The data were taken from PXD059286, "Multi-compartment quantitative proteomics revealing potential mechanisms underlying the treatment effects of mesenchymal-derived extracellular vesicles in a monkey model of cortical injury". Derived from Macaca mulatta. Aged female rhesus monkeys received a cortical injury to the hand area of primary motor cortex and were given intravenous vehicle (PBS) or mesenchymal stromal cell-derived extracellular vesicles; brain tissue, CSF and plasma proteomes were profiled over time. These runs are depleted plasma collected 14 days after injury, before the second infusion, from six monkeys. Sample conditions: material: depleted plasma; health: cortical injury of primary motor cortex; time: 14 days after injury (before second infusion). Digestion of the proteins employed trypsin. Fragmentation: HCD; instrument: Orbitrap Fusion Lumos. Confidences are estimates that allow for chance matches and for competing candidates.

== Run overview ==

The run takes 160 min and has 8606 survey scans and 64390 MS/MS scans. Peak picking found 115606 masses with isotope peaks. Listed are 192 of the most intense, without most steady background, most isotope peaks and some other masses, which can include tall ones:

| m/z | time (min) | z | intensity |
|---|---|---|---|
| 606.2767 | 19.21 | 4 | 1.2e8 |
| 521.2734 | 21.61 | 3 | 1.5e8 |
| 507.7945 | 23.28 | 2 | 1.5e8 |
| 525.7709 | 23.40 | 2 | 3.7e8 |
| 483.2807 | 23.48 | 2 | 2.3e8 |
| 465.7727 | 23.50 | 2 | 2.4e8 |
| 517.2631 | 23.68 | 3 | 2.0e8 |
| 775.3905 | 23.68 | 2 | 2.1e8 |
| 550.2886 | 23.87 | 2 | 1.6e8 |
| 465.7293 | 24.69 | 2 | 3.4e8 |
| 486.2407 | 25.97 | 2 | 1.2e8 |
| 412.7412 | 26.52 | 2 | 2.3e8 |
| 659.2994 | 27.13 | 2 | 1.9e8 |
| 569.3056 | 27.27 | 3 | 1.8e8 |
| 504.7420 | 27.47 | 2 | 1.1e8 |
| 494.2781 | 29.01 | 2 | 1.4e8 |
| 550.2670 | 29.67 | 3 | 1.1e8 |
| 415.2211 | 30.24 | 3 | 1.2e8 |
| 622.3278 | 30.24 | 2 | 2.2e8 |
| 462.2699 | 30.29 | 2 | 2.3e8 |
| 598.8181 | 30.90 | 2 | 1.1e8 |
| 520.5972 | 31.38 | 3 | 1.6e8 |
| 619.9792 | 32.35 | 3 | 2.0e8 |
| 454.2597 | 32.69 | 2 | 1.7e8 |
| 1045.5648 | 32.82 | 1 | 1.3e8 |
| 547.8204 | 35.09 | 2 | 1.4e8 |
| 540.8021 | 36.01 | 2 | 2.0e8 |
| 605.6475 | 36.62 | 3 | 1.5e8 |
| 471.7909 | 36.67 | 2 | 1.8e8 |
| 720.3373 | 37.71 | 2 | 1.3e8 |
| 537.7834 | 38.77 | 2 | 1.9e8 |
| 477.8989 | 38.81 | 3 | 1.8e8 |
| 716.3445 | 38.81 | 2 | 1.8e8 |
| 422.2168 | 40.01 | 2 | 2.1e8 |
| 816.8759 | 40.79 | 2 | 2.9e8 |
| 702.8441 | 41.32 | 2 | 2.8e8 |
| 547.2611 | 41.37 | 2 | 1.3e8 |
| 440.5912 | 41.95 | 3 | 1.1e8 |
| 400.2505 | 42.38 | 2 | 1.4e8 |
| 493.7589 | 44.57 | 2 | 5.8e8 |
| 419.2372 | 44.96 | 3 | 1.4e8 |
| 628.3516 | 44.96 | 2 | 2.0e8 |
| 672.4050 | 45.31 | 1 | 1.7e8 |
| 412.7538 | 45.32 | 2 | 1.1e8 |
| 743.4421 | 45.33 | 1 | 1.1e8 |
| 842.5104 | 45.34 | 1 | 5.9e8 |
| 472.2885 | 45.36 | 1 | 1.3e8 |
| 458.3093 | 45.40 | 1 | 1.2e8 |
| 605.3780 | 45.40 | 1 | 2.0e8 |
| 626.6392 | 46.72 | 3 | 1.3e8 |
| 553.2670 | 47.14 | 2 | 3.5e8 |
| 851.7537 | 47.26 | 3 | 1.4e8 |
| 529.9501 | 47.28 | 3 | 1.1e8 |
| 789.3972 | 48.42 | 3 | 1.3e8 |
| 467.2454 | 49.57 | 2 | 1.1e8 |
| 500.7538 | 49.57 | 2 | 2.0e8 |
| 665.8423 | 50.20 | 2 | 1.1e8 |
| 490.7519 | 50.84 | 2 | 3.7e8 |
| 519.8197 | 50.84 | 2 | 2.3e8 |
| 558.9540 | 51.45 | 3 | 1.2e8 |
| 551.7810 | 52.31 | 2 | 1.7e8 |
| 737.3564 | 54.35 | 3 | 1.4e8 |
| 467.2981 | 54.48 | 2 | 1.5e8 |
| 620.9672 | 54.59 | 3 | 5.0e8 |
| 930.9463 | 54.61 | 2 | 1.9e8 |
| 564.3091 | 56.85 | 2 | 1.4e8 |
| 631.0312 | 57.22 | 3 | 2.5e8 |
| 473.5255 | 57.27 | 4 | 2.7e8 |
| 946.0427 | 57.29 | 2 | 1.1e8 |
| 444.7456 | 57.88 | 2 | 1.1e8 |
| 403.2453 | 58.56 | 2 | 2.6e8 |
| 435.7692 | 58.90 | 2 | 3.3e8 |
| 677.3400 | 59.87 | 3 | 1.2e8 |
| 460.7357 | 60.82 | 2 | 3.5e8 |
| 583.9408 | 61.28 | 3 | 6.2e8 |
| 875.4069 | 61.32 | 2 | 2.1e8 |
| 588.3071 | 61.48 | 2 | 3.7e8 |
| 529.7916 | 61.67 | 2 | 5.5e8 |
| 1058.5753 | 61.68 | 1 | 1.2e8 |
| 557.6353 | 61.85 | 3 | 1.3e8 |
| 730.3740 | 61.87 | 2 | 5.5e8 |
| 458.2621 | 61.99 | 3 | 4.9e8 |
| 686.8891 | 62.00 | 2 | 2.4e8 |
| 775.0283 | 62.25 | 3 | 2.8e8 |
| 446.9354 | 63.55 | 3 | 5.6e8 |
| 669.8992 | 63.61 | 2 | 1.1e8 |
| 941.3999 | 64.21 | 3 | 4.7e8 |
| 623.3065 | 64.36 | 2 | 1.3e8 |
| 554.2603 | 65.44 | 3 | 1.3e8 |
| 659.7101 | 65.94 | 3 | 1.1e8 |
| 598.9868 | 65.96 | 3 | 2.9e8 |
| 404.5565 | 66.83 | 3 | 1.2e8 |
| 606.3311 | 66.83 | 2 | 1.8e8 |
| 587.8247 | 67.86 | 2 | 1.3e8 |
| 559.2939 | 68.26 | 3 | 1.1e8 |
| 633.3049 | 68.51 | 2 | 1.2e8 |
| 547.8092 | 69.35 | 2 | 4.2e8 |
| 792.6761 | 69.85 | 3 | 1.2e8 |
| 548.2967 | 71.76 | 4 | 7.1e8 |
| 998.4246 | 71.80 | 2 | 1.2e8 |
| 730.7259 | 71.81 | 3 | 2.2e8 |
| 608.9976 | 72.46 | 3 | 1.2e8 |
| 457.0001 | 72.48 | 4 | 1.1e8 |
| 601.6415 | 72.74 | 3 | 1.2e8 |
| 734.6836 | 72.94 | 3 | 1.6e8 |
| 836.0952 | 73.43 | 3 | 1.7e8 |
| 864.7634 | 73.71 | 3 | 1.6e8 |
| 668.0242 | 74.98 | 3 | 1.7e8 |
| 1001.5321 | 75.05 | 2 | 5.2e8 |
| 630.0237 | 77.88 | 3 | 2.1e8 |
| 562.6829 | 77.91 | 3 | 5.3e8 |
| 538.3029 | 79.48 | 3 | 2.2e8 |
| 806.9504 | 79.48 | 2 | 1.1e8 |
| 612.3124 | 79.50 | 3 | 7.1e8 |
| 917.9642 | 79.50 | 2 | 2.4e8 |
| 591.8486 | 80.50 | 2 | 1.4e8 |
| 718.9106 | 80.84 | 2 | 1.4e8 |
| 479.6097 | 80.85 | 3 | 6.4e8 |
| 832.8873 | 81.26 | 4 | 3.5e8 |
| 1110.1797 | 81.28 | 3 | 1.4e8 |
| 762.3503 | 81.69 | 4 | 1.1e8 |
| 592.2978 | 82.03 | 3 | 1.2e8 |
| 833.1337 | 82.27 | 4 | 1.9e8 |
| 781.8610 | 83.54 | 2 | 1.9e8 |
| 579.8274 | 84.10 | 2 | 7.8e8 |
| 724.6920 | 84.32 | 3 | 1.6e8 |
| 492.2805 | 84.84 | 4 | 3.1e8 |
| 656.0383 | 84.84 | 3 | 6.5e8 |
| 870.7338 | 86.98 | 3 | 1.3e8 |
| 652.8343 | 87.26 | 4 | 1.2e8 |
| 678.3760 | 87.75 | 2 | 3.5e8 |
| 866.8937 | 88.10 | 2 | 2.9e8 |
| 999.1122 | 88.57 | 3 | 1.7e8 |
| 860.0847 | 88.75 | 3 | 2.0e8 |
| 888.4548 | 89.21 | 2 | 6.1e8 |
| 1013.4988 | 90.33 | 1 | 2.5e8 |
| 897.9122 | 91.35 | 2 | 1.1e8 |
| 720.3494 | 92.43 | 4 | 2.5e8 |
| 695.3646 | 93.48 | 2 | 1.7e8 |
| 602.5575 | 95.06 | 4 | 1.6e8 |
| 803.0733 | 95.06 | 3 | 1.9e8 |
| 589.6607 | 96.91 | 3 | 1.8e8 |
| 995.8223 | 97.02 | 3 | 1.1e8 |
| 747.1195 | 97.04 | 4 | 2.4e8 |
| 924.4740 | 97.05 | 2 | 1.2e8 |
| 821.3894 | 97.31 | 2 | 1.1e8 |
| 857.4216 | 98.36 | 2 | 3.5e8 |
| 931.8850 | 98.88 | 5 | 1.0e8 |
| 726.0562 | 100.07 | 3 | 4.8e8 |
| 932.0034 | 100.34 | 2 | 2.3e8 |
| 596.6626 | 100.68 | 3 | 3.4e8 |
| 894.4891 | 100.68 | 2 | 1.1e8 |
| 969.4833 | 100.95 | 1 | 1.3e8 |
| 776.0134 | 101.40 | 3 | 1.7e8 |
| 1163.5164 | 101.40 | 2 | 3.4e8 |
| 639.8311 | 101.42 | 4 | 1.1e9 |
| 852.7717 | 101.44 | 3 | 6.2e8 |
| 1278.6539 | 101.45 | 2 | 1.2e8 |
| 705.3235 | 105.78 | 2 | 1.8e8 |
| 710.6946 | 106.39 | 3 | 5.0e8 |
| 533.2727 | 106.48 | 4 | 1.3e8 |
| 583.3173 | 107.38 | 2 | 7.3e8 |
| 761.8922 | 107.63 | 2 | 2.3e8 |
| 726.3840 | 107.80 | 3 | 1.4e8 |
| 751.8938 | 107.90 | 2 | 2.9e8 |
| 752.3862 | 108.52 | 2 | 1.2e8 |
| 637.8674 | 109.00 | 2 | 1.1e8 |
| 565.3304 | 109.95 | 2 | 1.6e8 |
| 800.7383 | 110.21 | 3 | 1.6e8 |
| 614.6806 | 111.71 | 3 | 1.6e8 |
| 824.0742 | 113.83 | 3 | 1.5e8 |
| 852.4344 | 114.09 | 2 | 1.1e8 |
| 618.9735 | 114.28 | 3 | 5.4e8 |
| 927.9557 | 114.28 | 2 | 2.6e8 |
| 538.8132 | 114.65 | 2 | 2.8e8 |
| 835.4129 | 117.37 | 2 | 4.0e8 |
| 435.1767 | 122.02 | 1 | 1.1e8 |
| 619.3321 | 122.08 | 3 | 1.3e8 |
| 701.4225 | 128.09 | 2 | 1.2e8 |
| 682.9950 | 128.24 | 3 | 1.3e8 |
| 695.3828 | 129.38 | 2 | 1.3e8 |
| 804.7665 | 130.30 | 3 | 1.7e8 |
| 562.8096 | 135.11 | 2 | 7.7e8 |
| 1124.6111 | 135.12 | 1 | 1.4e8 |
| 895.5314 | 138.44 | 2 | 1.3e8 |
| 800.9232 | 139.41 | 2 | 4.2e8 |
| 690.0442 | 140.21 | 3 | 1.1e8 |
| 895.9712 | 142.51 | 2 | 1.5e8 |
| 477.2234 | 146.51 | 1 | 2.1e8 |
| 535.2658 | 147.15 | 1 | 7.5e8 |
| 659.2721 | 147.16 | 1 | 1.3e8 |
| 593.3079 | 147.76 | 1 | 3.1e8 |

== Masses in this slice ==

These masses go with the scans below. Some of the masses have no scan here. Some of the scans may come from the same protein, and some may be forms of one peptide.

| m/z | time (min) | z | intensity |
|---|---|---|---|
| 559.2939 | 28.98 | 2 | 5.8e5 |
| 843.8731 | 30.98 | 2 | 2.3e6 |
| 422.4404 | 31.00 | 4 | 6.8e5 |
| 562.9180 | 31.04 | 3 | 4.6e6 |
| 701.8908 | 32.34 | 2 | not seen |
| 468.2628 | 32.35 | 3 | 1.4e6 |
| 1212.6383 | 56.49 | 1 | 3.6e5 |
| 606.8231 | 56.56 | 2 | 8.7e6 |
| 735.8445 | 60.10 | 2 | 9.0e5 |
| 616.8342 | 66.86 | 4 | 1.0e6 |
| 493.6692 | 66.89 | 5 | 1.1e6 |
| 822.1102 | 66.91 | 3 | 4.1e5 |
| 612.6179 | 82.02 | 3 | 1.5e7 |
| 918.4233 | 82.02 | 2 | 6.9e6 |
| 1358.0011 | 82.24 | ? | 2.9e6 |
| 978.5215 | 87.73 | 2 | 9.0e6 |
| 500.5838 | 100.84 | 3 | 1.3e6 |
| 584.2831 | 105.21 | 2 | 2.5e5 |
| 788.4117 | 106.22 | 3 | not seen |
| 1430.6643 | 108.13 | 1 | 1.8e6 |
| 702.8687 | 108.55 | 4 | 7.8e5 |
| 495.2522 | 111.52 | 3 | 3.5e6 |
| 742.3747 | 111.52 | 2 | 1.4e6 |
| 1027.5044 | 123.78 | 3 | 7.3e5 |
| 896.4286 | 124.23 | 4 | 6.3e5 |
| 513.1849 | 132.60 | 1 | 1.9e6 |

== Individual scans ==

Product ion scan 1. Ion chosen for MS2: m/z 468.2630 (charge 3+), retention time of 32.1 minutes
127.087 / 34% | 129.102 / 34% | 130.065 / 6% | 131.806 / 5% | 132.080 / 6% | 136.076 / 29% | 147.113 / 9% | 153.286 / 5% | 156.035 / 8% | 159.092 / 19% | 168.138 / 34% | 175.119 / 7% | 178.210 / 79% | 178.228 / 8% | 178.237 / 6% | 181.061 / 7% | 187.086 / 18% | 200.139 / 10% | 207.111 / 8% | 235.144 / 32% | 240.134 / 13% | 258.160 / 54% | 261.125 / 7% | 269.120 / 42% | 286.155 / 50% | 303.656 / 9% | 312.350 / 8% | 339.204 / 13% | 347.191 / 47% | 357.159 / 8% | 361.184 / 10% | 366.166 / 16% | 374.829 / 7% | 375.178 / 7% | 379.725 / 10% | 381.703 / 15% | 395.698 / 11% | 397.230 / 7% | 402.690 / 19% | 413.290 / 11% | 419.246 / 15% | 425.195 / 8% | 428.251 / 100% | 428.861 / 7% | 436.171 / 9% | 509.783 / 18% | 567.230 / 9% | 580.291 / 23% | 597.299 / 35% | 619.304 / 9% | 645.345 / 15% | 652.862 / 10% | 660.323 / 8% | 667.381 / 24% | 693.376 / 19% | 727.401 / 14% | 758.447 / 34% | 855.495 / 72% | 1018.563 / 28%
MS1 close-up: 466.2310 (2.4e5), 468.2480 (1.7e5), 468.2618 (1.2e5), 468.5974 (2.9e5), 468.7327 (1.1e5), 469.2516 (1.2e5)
What it could be:
1. VWVYPPEKKEK | 99%
Protein: Hemopexin (EGK_06541, G7NE15)
Assignments: 129.102 is y1-H2O; 136.076 is Y immonium; 147.113 is y1; 159.092 is W immonium; 258.160 is a2; 286.155 is b2; 379.725 is y6++; 419.246 is y7-H2O++; 428.251 is y7++; 509.783 is y8++; 645.345 is b5; 758.447 is y6; 855.495 is y7; 1018.563 is y8

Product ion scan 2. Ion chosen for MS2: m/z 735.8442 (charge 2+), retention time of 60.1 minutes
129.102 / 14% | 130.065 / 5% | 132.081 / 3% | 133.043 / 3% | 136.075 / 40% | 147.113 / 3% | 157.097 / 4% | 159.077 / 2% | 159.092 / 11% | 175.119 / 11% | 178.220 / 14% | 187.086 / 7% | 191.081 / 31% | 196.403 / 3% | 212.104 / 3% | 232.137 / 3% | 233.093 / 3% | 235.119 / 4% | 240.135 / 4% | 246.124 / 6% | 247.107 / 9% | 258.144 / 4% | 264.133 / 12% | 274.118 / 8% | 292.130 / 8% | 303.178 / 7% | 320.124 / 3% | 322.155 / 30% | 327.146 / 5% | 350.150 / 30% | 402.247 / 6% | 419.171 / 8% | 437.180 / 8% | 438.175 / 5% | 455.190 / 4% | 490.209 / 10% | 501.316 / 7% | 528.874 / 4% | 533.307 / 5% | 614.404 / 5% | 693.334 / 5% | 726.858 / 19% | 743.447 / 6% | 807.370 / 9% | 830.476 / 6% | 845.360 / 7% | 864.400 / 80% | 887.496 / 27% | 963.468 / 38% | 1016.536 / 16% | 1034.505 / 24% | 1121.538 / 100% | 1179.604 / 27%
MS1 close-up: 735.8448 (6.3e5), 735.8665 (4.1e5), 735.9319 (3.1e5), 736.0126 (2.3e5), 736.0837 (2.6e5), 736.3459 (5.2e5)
What it could be:
1. YWSAVGNC[Carbamidomethyl]SSALR | 99%
Protein: Hemopexin (EGK_06541, G7NE15)
Assignments: 129.102 is int. VG-CO; 133.043 is C(cam) immonium; 136.075 is Y immonium; 157.097 is int. VG; 159.077 is int. SA; 159.092 is W immonium; 175.119 is y1; 240.135 is int. SAV-H2O; 246.124 is int. WS-CO; 258.144 is int. SAV; 274.118 is int. WS; 322.155 is a2; 350.150 is b2; 419.171 is b3-H2O; 437.180 is b3; 490.209 is b4-H2O; 533.307 is y5; 693.334 is y6; 807.370 is y7; 864.400 is y8; 963.468 is y9; 1034.505 is y10; 1121.538 is y11
Apparently also in the isolation window: QYYEGSEIVVAGR (2+), giving 292.130 is b2; 303.178 is y3; 402.247 is y4; 455.190 is b3; 501.316 is y5; 743.447 is y7; 830.476 is y8; 887.496 is y9; 1016.536 is y10; 1179.604 is y11

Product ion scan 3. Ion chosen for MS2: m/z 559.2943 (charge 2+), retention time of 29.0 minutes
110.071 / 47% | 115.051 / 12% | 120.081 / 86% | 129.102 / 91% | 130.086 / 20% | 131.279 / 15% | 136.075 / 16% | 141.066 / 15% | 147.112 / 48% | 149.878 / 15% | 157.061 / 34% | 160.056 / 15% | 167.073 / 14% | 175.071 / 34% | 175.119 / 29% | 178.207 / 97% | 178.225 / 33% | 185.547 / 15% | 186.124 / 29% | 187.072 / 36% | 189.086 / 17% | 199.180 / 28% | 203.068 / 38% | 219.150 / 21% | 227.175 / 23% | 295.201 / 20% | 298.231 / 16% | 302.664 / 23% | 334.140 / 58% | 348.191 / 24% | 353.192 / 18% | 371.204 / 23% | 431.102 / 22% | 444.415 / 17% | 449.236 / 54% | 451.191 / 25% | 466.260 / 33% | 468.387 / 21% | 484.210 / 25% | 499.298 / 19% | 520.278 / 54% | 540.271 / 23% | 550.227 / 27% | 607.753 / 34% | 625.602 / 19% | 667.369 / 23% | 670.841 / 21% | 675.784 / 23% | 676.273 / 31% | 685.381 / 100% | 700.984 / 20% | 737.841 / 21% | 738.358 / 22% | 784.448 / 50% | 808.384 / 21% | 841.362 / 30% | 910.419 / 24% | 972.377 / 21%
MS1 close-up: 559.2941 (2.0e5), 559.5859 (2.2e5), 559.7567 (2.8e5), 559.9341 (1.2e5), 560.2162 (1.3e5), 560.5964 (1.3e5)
What it could be:
1. GEFVWKSHK | 99%
Protein: Hemopexin (EGK_06541, G7NE15)
Assignments: 110.071 is H immonium; 120.081 is F immonium; 129.102 is y1-H2O; 130.086 is y1-NH3; 147.112 is y1; 187.072 is b2; 334.140 is b3; 353.192 is y3-H2O; 371.204 is y3; 466.260 is y7++; 499.298 is y4; 667.369 is y5-H2O; 685.381 is y5; 784.448 is y6

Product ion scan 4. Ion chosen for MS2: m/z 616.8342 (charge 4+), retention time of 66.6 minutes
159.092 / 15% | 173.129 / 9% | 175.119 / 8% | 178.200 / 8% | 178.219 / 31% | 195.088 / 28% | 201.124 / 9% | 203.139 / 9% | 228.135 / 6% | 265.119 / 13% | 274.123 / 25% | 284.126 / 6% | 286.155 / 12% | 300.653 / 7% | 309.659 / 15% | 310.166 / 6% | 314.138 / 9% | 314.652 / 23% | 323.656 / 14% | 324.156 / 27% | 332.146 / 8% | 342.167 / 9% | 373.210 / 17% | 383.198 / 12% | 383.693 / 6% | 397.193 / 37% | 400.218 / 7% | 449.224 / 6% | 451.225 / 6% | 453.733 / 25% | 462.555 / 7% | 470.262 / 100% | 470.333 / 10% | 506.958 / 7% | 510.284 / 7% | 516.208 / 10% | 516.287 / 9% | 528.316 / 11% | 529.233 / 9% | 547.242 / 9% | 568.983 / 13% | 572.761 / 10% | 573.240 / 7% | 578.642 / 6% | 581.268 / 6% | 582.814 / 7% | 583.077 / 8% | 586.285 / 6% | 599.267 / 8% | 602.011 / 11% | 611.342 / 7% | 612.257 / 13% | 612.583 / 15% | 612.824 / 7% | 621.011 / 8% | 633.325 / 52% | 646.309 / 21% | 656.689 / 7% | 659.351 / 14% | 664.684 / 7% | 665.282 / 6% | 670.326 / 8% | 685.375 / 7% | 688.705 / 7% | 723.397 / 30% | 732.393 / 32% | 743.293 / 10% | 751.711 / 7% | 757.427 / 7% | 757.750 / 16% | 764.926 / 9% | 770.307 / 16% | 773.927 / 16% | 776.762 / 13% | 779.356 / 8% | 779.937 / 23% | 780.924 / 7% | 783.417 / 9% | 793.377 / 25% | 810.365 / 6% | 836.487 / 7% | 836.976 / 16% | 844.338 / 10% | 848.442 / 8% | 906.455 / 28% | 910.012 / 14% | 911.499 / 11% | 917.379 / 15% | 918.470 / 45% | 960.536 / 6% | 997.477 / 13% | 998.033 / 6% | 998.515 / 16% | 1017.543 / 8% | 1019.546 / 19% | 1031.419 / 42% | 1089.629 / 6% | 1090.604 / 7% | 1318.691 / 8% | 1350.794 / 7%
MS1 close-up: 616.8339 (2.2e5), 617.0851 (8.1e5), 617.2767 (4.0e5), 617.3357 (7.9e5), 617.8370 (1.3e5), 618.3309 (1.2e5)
What it could be:
1. HGHQSVFLIKGDKVWVYPPEK | 99%
Protein: Hemopexin (EGK_06541, G7NE15)
Assignments: 159.092 is W immonium; 195.088 is b2; 265.119 is b5-H2O++; 274.123 is b5++; 286.155 is int. VW; 314.138 is b3-H2O; 314.652 is b6-H2O++; 323.656 is b6++; 324.156 is int. PPE; 332.146 is b3; 373.210 is y3; 397.193 is b7++; 400.218 is int. GDKV; 451.225 is y7-NH3++; 453.733 is b8++; 470.262 is y4; 510.284 is b9++; 516.287 is b14+++; 529.233 is b5-H2O; 547.242 is b5; 611.342 is b16+++; 612.583 is precursor-NH3++++; 633.325 is y5; 646.309 is b6; 659.351 is y11++; 723.397 is y12++; 732.393 is y6; 757.427 is y19+++; 764.926 is b14-H2O++; 773.927 is b14++; 779.937 is y13++; 793.377 is b7; 836.487 is y14++; 906.455 is b8; 910.012 is y15++; 918.470 is y7; 998.033 is b17++; 1017.543 is y8; 1019.546 is b9

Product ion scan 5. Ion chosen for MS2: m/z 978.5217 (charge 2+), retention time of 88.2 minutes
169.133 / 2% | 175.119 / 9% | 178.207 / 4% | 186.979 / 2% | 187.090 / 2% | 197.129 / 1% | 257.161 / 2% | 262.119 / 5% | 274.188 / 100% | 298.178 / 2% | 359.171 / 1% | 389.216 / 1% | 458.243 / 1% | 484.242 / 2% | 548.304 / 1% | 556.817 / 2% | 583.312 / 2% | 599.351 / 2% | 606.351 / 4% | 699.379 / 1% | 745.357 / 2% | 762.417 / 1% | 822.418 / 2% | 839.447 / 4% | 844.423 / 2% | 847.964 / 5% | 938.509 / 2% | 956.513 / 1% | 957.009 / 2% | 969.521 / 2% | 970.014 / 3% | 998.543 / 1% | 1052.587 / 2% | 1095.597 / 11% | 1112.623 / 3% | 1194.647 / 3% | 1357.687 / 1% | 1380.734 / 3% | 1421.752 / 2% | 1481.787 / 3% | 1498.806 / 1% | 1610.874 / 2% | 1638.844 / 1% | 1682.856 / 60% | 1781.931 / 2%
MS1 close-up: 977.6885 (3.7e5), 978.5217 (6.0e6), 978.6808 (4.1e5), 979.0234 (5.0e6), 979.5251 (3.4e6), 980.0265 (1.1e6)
What it could be:
1. FNPVTGEVPPRYPLDVR | 99%
Protein: Hemopexin (EGK_06541, G7NE15)
Assignments: 169.133 is int. PV-CO; 175.119 is y1; 197.129 is int. PV; 257.161 is y2-NH3; 262.119 is b2; 274.188 is y2; 298.178 is int. PVT; 359.171 is b3; 389.216 is y3; 458.243 is b4; 484.242 is int. PVTGE; 548.304 is y9-NH3++; 556.817 is y9++; 583.312 is int. PVTGEV; 599.351 is y5; 606.351 is y10++; 699.379 is y12++; 745.357 is b7; 762.417 is y6; 839.447 is y15-NH3++; 844.423 is b8; 847.964 is y15++; 969.521 is precursor-H2O++; 970.014 is precursor-NH3++; 998.543 is y8-NH3; 1095.597 is y9-NH3; 1112.623 is y9; 1194.647 is b11; 1357.687 is b12; 1380.734 is y12-NH3; 1481.787 is y13-NH3; 1498.806 is y13; 1682.856 is b15; 1781.931 is b16

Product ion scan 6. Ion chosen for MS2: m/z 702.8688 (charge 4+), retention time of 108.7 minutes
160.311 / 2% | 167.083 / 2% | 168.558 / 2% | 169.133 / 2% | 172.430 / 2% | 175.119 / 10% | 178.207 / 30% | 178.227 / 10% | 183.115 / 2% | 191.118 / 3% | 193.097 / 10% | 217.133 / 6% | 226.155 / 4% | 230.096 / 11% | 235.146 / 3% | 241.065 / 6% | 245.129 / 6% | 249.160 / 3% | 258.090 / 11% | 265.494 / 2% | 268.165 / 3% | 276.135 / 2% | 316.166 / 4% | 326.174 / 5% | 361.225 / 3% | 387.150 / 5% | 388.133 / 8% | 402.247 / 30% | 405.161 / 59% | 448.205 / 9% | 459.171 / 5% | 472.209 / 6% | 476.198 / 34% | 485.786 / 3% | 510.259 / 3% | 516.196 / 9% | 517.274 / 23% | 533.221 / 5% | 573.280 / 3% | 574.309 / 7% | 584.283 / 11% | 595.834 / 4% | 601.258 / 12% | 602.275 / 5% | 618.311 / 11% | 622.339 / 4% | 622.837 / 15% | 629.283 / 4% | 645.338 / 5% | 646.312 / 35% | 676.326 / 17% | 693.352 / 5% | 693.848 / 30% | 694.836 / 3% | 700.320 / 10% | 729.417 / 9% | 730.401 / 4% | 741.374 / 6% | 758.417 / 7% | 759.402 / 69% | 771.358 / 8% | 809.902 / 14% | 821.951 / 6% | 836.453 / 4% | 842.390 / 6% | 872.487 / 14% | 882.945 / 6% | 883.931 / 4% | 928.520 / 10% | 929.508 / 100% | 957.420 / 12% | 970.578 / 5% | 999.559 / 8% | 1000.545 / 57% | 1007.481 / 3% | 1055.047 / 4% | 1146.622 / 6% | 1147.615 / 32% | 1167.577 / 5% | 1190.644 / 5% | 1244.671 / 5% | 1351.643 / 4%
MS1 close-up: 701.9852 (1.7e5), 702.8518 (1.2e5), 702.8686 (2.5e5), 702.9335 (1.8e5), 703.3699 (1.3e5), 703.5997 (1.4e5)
What it could be:
1. GYPKLLQDKFPGIPSPLDAAVEC[Carbamidomethyl]HR | 90%
Protein: Hemopexin (EGK_06541, G7NE15)
Assignments: 175.119 is y1; 193.097 is a2; 472.209 is y3; 584.283 is y10++; 595.834 is b10++; 676.326 is y12++; 700.320 is y5; 729.417 is b13++; 771.358 is y6; 809.902 is y15++; 842.390 is y7; 957.420 is y8; 1351.643 is y12

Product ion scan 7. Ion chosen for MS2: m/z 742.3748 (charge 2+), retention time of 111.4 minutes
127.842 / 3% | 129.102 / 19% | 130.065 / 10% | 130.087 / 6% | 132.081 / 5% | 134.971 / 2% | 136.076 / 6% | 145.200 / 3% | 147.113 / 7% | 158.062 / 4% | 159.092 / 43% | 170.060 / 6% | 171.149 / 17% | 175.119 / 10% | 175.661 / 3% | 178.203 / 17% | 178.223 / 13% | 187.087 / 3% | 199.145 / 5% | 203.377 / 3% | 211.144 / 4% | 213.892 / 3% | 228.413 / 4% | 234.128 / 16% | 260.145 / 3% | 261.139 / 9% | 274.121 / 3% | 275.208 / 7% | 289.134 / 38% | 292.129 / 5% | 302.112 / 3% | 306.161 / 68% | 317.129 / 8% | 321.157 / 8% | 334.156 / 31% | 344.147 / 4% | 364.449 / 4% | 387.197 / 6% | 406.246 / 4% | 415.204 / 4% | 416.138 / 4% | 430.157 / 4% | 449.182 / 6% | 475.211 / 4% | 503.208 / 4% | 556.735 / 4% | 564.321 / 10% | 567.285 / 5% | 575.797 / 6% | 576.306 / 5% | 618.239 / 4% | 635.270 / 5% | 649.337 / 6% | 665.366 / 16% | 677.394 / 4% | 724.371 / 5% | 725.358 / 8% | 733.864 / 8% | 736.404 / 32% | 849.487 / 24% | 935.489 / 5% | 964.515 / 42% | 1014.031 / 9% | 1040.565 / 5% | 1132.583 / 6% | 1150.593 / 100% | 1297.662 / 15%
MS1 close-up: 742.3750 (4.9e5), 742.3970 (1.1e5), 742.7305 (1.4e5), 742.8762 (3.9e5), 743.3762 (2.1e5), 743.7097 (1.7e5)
What it could be:
1. WFWDLATGTMKK | 99%
Protein: Hemopexin (EGK_06541, G7NE15)
Assignments: 129.102 is y1-H2O; 130.087 is y1-NH3; 147.113 is y1; 159.092 is W immonium; 260.145 is int. MK; 274.121 is int. WD-CO; 275.208 is y2; 302.112 is int. WD; 306.161 is a2; 334.156 is b2; 406.246 is y3; 449.182 is int. FWD; 564.321 is y5; 567.285 is y10-NH3++; 575.797 is y10++; 649.337 is y11++; 665.366 is y6; 733.864 is precursor-NH3++; 736.404 is y7; 849.487 is y8; 964.515 is y9; 1132.583 is y10-H2O; 1150.593 is y10; 1297.662 is y11

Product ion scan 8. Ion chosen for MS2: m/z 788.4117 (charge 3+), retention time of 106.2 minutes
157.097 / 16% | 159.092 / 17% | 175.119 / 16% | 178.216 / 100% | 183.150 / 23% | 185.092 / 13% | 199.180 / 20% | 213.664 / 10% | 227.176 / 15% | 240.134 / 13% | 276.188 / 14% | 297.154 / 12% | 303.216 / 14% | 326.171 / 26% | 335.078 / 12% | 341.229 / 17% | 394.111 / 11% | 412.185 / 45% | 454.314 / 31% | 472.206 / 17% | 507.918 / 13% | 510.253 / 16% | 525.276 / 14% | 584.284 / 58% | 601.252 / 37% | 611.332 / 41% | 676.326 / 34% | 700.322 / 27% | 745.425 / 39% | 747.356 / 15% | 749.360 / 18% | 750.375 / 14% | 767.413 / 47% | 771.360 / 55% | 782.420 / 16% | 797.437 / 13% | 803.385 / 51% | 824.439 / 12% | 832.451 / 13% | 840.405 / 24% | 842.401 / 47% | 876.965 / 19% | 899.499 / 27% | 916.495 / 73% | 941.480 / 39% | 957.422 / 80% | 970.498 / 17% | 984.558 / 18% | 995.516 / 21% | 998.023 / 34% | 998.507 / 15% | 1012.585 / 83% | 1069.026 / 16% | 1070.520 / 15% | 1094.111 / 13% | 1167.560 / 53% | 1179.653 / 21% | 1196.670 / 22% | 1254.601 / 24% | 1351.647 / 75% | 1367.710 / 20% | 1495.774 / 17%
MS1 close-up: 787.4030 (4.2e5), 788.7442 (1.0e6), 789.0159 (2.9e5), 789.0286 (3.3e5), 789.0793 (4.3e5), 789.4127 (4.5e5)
Against scan 6, this peptide measures about 445.23 Da lighter. The peaks in common include that scan's y3, y5, y6, y7, y8, y10++, y12 and y12++.
What it could be:
1. LLQDKFPGIPSPLDAAVEC[Carbamidomethyl]HR | 99%
Protein: Hemopexin (EGK_06541, G7NE15)
Assignments: 157.097 is int. PS-CO; 175.119 is y1; 185.092 is int. PS; 199.180 is a2; 227.176 is b2; 326.171 is int. PLD; 472.206 is y3; 510.253 is int. PSPLD; 584.284 is y10++; 601.252 is y4; 676.326 is y12++; 700.322 is y5; 745.425 is b6; 771.360 is y6; 832.451 is b16++; 842.401 is y7; 899.499 is b8; 957.422 is y8; 1012.585 is b9; 1069.026 is y19++; 1070.520 is y9; 1167.560 is y10; 1179.653 is b11-NH3; 1196.670 is b11; 1254.601 is y11; 1351.647 is y12

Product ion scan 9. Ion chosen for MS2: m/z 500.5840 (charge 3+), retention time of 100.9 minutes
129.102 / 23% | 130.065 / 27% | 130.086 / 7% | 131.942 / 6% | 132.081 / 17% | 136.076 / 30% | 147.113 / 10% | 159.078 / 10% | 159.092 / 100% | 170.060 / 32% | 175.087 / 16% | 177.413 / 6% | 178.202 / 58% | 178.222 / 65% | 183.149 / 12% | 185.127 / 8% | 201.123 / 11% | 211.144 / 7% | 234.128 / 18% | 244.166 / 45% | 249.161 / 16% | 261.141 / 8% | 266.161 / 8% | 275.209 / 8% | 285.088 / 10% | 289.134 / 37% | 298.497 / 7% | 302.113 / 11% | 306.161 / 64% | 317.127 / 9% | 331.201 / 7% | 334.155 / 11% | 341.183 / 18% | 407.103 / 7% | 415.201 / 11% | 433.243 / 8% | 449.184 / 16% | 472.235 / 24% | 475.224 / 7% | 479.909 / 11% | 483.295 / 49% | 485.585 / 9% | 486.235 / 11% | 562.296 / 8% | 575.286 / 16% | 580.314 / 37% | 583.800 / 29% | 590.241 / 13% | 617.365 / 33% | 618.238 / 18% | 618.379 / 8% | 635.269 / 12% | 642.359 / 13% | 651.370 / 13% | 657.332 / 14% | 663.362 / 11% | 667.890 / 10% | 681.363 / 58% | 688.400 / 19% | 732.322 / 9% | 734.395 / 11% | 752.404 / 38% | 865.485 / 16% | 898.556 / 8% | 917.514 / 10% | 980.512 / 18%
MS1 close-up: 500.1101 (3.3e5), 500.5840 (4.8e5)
Relative to scan 7, this peptide measures about 16.00 Da heavier. Recurring here: scan 7's b2, y1 and y2. Shifted by that mass: scan 7's y5 to 580.314, y6 to 681.363, y7 to 752.404, y8 to 865.485, y9 to 980.512.
What it could be:
1. WFWDLATGTM[Oxidation]KK | 99%
Protein: Hemopexin (EGK_06541, G7NE15)
Assignments: 129.102 is y1-H2O; 130.086 is y1-NH3; 147.113 is y1; 159.092 is W immonium; 275.209 is y2; 306.161 is a2; 334.155 is b2; 341.183 is y6++; 415.201 is int. WDL; 433.243 is y8++; 449.184 is int. FWD; 486.235 is int. WDLA; 562.296 is y5-H2O; 575.286 is y10-NH3++; 580.314 is y5; 583.800 is y10++; 617.365 is y6-CH4SO; 635.269 is b4; 657.332 is y11++; 663.362 is y6-H2O; 681.363 is y6; 688.400 is y7-CH4SO; 734.395 is y7-H2O; 752.404 is y7; 865.485 is y8; 980.512 is y9

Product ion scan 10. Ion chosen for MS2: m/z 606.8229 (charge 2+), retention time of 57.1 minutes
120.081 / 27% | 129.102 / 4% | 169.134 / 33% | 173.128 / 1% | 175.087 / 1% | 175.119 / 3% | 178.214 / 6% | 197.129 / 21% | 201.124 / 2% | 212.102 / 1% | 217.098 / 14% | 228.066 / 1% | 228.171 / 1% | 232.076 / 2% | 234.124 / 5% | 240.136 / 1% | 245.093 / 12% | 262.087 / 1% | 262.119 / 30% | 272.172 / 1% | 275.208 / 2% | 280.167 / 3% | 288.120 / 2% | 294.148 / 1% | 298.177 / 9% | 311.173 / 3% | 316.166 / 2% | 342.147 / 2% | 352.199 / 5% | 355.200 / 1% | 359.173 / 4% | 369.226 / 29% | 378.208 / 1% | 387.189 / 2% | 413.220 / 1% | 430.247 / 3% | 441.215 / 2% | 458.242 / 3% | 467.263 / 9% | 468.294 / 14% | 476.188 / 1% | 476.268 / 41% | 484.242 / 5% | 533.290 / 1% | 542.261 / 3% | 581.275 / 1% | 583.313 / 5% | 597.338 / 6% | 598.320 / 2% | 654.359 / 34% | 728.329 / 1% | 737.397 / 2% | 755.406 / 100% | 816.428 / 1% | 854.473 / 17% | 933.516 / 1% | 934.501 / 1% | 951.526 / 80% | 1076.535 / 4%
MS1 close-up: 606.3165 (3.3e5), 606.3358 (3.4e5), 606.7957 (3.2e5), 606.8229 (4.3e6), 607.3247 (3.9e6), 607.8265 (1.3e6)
Compared with scan 5, the neutral mass is about 743.40 Da lighter. The peaks in common include that scan's b2, b3, b4 and y1. Shifted by that mass, divided by the ion's charge: scan 5's y9 to 369.226 (y3 here), y13 to 755.406 (y7 here), y15++ to 476.268 (y9++ here).
What it could be:
1. FNPVTGEVPPR | 99%
Protein: Hemopexin (EGK_06541, G7NE15)
Assignments: 120.081 is F immonium; 169.134 is int. PV-CO; 173.128 is int. VT-CO; 175.119 is y1; 197.129 is int. PV; 201.124 is int. VT; 212.102 is int. NP; 234.124 is a2; 245.093 is b2-NH3; 262.119 is b2; 272.172 is y2; 280.167 is int. PVT-H2O; 288.120 is int. TGE; 298.177 is int. PVT; 311.173 is int. NPV; 342.147 is b3-NH3; 352.199 is y3-NH3; 355.200 is int. PVTG; 359.173 is b3; 369.226 is y3; 378.208 is y7++; 387.189 is int. VTGE; 430.247 is a4; 441.215 is b4-NH3; 458.242 is b4; 467.263 is y9-H2O++; 468.294 is y4; 476.268 is y9++; 484.242 is int. PVTGE; 533.290 is y10++; 542.261 is b5-NH3; 583.313 is int. PVTGEV; 597.338 is y5; 654.359 is y6; 728.329 is b7-NH3; 737.397 is y7-H2O; 755.406 is y7; 854.473 is y8; 933.516 is y9-H2O; 934.501 is y9-NH3; 951.526 is y9

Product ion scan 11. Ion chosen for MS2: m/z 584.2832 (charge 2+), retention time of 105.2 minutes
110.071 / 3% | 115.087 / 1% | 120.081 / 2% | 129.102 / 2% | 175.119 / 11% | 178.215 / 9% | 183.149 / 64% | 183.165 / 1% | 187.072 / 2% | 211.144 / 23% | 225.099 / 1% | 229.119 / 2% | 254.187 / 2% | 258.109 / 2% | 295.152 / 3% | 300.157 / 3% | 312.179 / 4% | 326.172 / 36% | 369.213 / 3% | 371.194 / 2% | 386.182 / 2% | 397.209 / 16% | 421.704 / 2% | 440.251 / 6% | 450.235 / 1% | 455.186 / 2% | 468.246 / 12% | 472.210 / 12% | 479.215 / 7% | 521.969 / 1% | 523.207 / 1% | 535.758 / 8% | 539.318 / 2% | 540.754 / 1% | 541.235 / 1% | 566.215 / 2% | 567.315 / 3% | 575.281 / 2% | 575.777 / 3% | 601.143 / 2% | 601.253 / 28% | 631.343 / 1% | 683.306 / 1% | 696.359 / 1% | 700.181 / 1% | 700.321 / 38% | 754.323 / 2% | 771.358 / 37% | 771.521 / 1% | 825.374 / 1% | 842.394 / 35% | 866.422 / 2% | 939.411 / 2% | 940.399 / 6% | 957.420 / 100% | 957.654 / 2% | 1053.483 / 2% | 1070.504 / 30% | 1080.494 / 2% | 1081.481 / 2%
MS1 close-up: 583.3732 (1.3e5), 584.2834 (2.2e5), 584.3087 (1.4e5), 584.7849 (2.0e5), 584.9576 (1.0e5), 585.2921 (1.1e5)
Against scan 8, the neutral mass is about 1195.66 Da lighter. Recurring here: scan 8's y1, y3, y4, y5, y6, y7, y8 and y9.
What it could be:
1. PLDAAVEC[Carbamidomethyl]HR | 99%
Protein: Hemopexin (EGK_06541, G7NE15)
Assignments: 110.071 is H immonium; 175.119 is y1; 183.149 is a2; 187.072 is int. DA; 211.144 is b2; 229.119 is int. LD; 258.109 is int. DAA; 295.152 is y2-NH3; 300.157 is int. LDA; 312.179 is y2; 326.172 is b3; 369.213 is a4; 371.194 is int. LDAA; 386.182 is y6++; 397.209 is b4; 421.704 is y7++; 440.251 is a5; 450.235 is b5-H2O; 455.186 is y3-NH3; 468.246 is b5; 472.210 is y3; 479.215 is y8++; 535.758 is y9++; 539.318 is a6; 567.315 is b6; 575.281 is precursor-H2O++; 601.253 is y4; 696.359 is b7; 700.321 is y5; 771.358 is y6; 825.374 is y7-NH3; 842.394 is y7; 939.411 is y8-H2O; 940.399 is y8-NH3; 957.420 is y8; 1053.483 is y9-NH3; 1070.504 is y9

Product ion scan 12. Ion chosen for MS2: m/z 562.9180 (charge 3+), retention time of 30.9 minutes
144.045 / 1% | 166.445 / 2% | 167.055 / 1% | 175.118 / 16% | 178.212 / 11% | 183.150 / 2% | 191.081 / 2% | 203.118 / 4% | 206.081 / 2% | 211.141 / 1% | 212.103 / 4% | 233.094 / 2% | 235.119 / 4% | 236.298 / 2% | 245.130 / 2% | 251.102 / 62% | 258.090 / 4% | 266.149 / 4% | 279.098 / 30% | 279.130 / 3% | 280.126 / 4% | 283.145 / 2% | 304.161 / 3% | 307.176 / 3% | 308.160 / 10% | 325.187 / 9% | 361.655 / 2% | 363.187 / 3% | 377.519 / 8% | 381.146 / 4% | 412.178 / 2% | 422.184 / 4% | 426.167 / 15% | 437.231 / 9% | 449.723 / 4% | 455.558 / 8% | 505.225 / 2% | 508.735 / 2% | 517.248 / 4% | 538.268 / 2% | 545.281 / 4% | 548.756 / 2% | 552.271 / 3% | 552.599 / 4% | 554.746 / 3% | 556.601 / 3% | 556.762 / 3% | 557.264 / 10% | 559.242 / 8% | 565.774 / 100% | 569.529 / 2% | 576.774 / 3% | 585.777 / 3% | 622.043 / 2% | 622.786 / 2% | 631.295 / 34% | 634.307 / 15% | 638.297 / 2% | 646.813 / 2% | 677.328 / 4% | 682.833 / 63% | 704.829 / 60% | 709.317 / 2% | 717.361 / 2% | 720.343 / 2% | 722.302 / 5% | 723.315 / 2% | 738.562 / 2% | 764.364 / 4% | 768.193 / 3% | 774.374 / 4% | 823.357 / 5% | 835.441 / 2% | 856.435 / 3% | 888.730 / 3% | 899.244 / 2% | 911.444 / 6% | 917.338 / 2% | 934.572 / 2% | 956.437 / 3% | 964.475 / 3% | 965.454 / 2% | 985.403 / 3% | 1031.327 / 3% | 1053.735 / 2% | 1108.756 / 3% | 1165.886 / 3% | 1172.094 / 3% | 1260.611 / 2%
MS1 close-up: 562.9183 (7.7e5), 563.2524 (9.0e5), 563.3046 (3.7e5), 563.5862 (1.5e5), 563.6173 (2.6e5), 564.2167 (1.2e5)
What it could be:
1. DYFMPC[Carbamidomethyl]PGRGHGHR | 90%
Protein: Hemopexin (EGK_06541, G7NE15)
Assignments: 175.118 is y1; 251.102 is a2; 258.090 is int. PC[Carbamidomethyl]; 279.098 is b2; 426.167 is b3; 437.231 is y8++; 508.735 is y9-NH3++; 517.248 is y9++; 557.264 is y10-NH3++; 565.774 is y10++; 622.786 is y11-NH3++; 631.295 is y11++; 704.829 is y12++; 856.435 is y8-NH3

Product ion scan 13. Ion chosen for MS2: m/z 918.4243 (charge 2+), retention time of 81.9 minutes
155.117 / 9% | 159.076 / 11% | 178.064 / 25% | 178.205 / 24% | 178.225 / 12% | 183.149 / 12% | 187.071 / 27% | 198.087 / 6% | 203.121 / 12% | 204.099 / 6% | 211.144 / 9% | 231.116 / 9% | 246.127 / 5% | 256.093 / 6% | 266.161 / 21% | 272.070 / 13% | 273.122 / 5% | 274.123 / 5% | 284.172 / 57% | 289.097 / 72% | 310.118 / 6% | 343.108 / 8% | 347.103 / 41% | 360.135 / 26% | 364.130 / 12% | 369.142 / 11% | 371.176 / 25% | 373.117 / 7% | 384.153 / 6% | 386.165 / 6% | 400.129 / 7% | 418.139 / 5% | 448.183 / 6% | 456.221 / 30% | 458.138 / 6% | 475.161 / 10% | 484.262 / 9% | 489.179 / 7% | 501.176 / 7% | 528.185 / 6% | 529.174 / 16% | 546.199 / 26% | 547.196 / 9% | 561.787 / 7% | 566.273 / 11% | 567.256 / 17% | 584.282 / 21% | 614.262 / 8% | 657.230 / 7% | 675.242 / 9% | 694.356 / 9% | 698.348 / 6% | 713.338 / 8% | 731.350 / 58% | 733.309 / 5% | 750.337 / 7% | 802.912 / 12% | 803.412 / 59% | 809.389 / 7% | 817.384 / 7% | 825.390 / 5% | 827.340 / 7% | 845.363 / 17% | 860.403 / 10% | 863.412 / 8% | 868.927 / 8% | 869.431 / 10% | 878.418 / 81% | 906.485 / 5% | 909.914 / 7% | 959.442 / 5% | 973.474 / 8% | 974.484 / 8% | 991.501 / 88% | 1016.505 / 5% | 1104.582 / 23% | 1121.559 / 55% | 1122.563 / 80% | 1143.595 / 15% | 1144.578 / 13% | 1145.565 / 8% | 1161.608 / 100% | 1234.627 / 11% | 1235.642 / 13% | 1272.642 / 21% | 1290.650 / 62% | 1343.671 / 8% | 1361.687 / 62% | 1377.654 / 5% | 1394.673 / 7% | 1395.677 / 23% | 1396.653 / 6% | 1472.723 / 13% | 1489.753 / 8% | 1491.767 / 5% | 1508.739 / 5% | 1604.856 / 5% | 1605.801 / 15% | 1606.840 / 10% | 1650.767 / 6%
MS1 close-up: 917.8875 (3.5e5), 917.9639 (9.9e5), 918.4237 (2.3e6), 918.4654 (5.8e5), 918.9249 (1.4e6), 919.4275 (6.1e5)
What it could be:
1. GEC[Carbamidomethyl]QAEGILFFQGDHK | 99%
Protein: Hemopexin (EGK_06541, G7NE15)
Assignments: 159.076 is a2; 187.071 is b2; 266.161 is y2-H2O; 284.172 is y2; 289.097 is int. C[Carbamidomethyl]Q; 347.103 is b3; 360.135 is int. C[Carbamidomethyl]QA; 386.165 is int. QAEG; 400.129 is int. EC[Carbamidomethyl]Q-H2O; 418.139 is int. EC[Carbamidomethyl]Q; 448.183 is int. FQGD; 456.221 is y4; 458.138 is b4-NH3; 475.161 is b4; 489.179 is int. EC[Carbamidomethyl]QA; 528.185 is b5-H2O; 529.174 is b5-NH3; 546.199 is b5; 566.273 is y5-H2O; 567.256 is y5-NH3; 584.282 is y5; 657.230 is b6-H2O; 675.242 is b6; 713.338 is y6-H2O; 731.350 is y6; 825.390 is y14++; 827.340 is b8-H2O; 860.403 is y7-H2O; 878.418 is y7; 909.914 is precursor-NH3++; 974.484 is y8-NH3; 991.501 is y8; 1104.582 is y9; 1143.595 is y10-H2O; 1144.578 is y10-NH3; 1161.608 is y10; 1272.642 is y11-H2O; 1290.650 is y11; 1343.671 is y12-H2O; 1361.687 is y12; 1472.723 is y13-NH3; 1489.753 is y13

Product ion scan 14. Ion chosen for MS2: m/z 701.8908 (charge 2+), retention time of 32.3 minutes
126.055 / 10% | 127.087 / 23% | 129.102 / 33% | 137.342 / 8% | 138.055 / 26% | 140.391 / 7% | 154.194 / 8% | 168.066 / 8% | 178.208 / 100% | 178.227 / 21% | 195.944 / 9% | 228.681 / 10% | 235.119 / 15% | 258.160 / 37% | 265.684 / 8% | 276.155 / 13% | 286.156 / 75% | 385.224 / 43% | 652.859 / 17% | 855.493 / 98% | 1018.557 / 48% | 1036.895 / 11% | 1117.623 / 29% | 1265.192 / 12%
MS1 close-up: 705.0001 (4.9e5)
The same neutral mass as scan 1, at another charge and at about the same time. The peaks in common include that scan's b2, y7 and y8.
What it could be:
1. VWVYPPEKKEK | 90%
Protein: Hemopexin (EGK_06541, G7NE15)
Assignments: 129.102 is y1-H2O; 258.160 is a2; 276.155 is y2; 286.156 is b2; 385.224 is b3; 855.493 is y7; 1018.557 is y8; 1117.623 is y9

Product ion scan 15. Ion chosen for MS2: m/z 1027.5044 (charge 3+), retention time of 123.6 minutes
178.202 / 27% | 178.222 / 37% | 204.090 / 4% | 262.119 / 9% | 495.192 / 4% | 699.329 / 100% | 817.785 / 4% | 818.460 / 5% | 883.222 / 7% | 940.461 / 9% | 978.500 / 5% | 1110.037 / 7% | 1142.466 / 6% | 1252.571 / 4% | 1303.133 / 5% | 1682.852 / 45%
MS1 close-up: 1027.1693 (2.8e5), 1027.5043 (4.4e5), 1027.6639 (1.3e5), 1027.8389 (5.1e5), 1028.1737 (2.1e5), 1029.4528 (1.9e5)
What it could be:
1. FNPVTGEVPPRYPLDVRDYFMPC[Carbamidomethyl]PGR selected as M+1 | 60%
Protein: Hemopexin (EGK_06541, G7NE15), if the peptide is right
Assignments: 262.119 is b2; 699.329 is y11++; 1110.037 is y18-NH3++; 1142.466 is y9; 1303.133 is y22-NH3++; 1682.852 is b15

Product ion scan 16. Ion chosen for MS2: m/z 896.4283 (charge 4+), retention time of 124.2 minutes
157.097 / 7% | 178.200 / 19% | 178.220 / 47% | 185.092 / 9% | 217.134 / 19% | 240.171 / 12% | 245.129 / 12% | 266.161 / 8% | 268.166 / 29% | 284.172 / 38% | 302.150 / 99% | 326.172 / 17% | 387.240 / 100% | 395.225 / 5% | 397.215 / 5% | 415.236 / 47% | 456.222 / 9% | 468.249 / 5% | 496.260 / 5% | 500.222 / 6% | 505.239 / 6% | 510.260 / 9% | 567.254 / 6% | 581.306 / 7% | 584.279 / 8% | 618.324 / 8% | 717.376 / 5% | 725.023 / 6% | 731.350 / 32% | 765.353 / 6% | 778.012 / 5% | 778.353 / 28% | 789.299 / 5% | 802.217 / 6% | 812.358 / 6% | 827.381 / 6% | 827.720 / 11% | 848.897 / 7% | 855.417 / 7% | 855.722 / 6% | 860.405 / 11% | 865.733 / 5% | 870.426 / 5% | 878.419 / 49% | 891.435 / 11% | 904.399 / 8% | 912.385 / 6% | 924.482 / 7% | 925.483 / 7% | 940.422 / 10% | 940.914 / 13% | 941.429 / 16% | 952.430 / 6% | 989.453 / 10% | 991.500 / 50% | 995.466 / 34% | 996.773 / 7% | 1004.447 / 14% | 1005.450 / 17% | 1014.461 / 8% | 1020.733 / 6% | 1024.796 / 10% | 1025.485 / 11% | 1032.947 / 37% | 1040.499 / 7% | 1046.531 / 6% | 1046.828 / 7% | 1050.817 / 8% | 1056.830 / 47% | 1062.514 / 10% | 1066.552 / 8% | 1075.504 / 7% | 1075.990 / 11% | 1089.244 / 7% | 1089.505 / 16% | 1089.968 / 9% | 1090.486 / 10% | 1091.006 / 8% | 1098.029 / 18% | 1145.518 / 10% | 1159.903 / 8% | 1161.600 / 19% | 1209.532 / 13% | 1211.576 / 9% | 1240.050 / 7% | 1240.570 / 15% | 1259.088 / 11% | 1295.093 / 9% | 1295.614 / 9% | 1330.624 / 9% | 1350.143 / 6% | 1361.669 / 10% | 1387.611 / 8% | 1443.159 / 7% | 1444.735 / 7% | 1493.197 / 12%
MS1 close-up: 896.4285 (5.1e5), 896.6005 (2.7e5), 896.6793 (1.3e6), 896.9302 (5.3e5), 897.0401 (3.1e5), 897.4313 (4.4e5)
Relative to scan 13, this peptide measures about 1746.85 Da heavier. The peaks in common include that scan's y2, y4, y5, y6, y7, y8, y10 and y12.
What it could be:
1. FPGIPSPLDAAVEC[Carbamidomethyl]HRGEC[Carbamidomethyl]QAEGILFFQGDHK | 99%
Protein: Hemopexin (EGK_06541, G7NE15)
Assignments: 157.097 is int. PS-CO; 185.092 is int. PS; 217.134 is a2; 245.129 is b2; 266.161 is y2-H2O; 268.166 is int. PGI; 284.172 is y2; 302.150 is b3; 326.172 is int. PLD; 387.240 is a4; 415.236 is b4; 456.222 is y4; 468.249 is int. PLDAA; 496.260 is y8++; 510.260 is int. PSPLD; 567.254 is y5-NH3; 581.306 is y10++; 584.279 is y5; 731.350 is y6; 860.405 is y7-H2O; 878.419 is y7; 924.482 is b9; 925.483 is b9 isotope; 991.500 is y8; 995.466 is y26+++; 1056.830 is y28+++; 1066.552 is b11; 1161.600 is y10; 1209.532 is y20++; 1240.050 is b23++; 1259.088 is y21++; 1361.669 is y12; 1387.611 is y24++

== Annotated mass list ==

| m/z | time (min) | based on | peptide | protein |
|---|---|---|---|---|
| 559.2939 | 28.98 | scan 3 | GEFVWKSHK | Hemopexin (G7NE15) |
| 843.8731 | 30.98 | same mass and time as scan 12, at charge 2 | DYFMPC[Carbamidomethyl]PGRGHGHR | Hemopexin (G7NE15) |
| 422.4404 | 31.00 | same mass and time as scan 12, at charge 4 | DYFMPC[Carbamidomethyl]PGRGHGHR | Hemopexin (G7NE15) |
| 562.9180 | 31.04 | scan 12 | DYFMPC[Carbamidomethyl]PGRGHGHR | Hemopexin (G7NE15) |
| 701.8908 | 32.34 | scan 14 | VWVYPPEKKEK | Hemopexin (G7NE15) |
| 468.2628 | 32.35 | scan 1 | VWVYPPEKKEK | Hemopexin (G7NE15) |
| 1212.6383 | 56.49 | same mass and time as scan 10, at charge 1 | FNPVTGEVPPR | Hemopexin (G7NE15) |
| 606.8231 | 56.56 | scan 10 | FNPVTGEVPPR | Hemopexin (G7NE15) |
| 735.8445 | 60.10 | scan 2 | YWSAVGNC[Carbamidomethyl]SSALR | Hemopexin (G7NE15) |
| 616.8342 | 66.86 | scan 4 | HGHQSVFLIKGDKVWVYPPEK | Hemopexin (G7NE15) |
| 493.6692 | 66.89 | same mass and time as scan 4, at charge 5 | HGHQSVFLIKGDKVWVYPPEK | Hemopexin (G7NE15) |
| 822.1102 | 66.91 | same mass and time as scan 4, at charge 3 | HGHQSVFLIKGDKVWVYPPEK | Hemopexin (G7NE15) |
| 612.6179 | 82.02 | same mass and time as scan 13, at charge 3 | GEC[Carbamidomethyl]QAEGILFFQGDHK | Hemopexin (G7NE15) |
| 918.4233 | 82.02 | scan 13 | GEC[Carbamidomethyl]QAEGILFFQGDHK | Hemopexin (G7NE15) |
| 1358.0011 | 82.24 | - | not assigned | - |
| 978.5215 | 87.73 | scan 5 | FNPVTGEVPPRYPLDVR | Hemopexin (G7NE15) |
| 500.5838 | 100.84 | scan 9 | WFWDLATGTM[Oxidation]KK | Hemopexin (G7NE15) |
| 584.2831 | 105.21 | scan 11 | PLDAAVEC[Carbamidomethyl]HR | Hemopexin (G7NE15) |
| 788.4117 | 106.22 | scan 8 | LLQDKFPGIPSPLDAAVEC[Carbamidomethyl]HR | Hemopexin (G7NE15) |
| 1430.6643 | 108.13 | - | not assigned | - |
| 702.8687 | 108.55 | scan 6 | GYPKLLQDKFPGIPSPLDAAVEC[Carbamidomethyl]HR | Hemopexin (G7NE15) |
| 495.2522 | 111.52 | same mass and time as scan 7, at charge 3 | WFWDLATGTMKK | Hemopexin (G7NE15) |
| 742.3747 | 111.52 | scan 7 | WFWDLATGTMKK | Hemopexin (G7NE15) |
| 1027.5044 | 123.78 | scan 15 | FNPVTGEVPPRYPLDVRDYFMPC[Carbamidomethyl]PGR selected as M+1 (uncertain) | Hemopexin (G7NE15), if the peptide is right |
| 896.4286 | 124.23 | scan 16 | FPGIPSPLDAAVEC[Carbamidomethyl]HRGEC[Carbamidomethyl]QAEGILFFQGDHK | Hemopexin (G7NE15) |
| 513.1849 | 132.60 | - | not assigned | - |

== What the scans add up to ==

- Scans 1, 2, 3, 4, 5, 6, 7, 8, 9, 10, 11, 12, 13, 14 and 16: 13 peptides of Hemopexin (EGK_06541, G7NE15). These scans cover residues 72-80, 103-179, 181-193 and 209-239 of its 462 residues. Scan 15 may belong here too.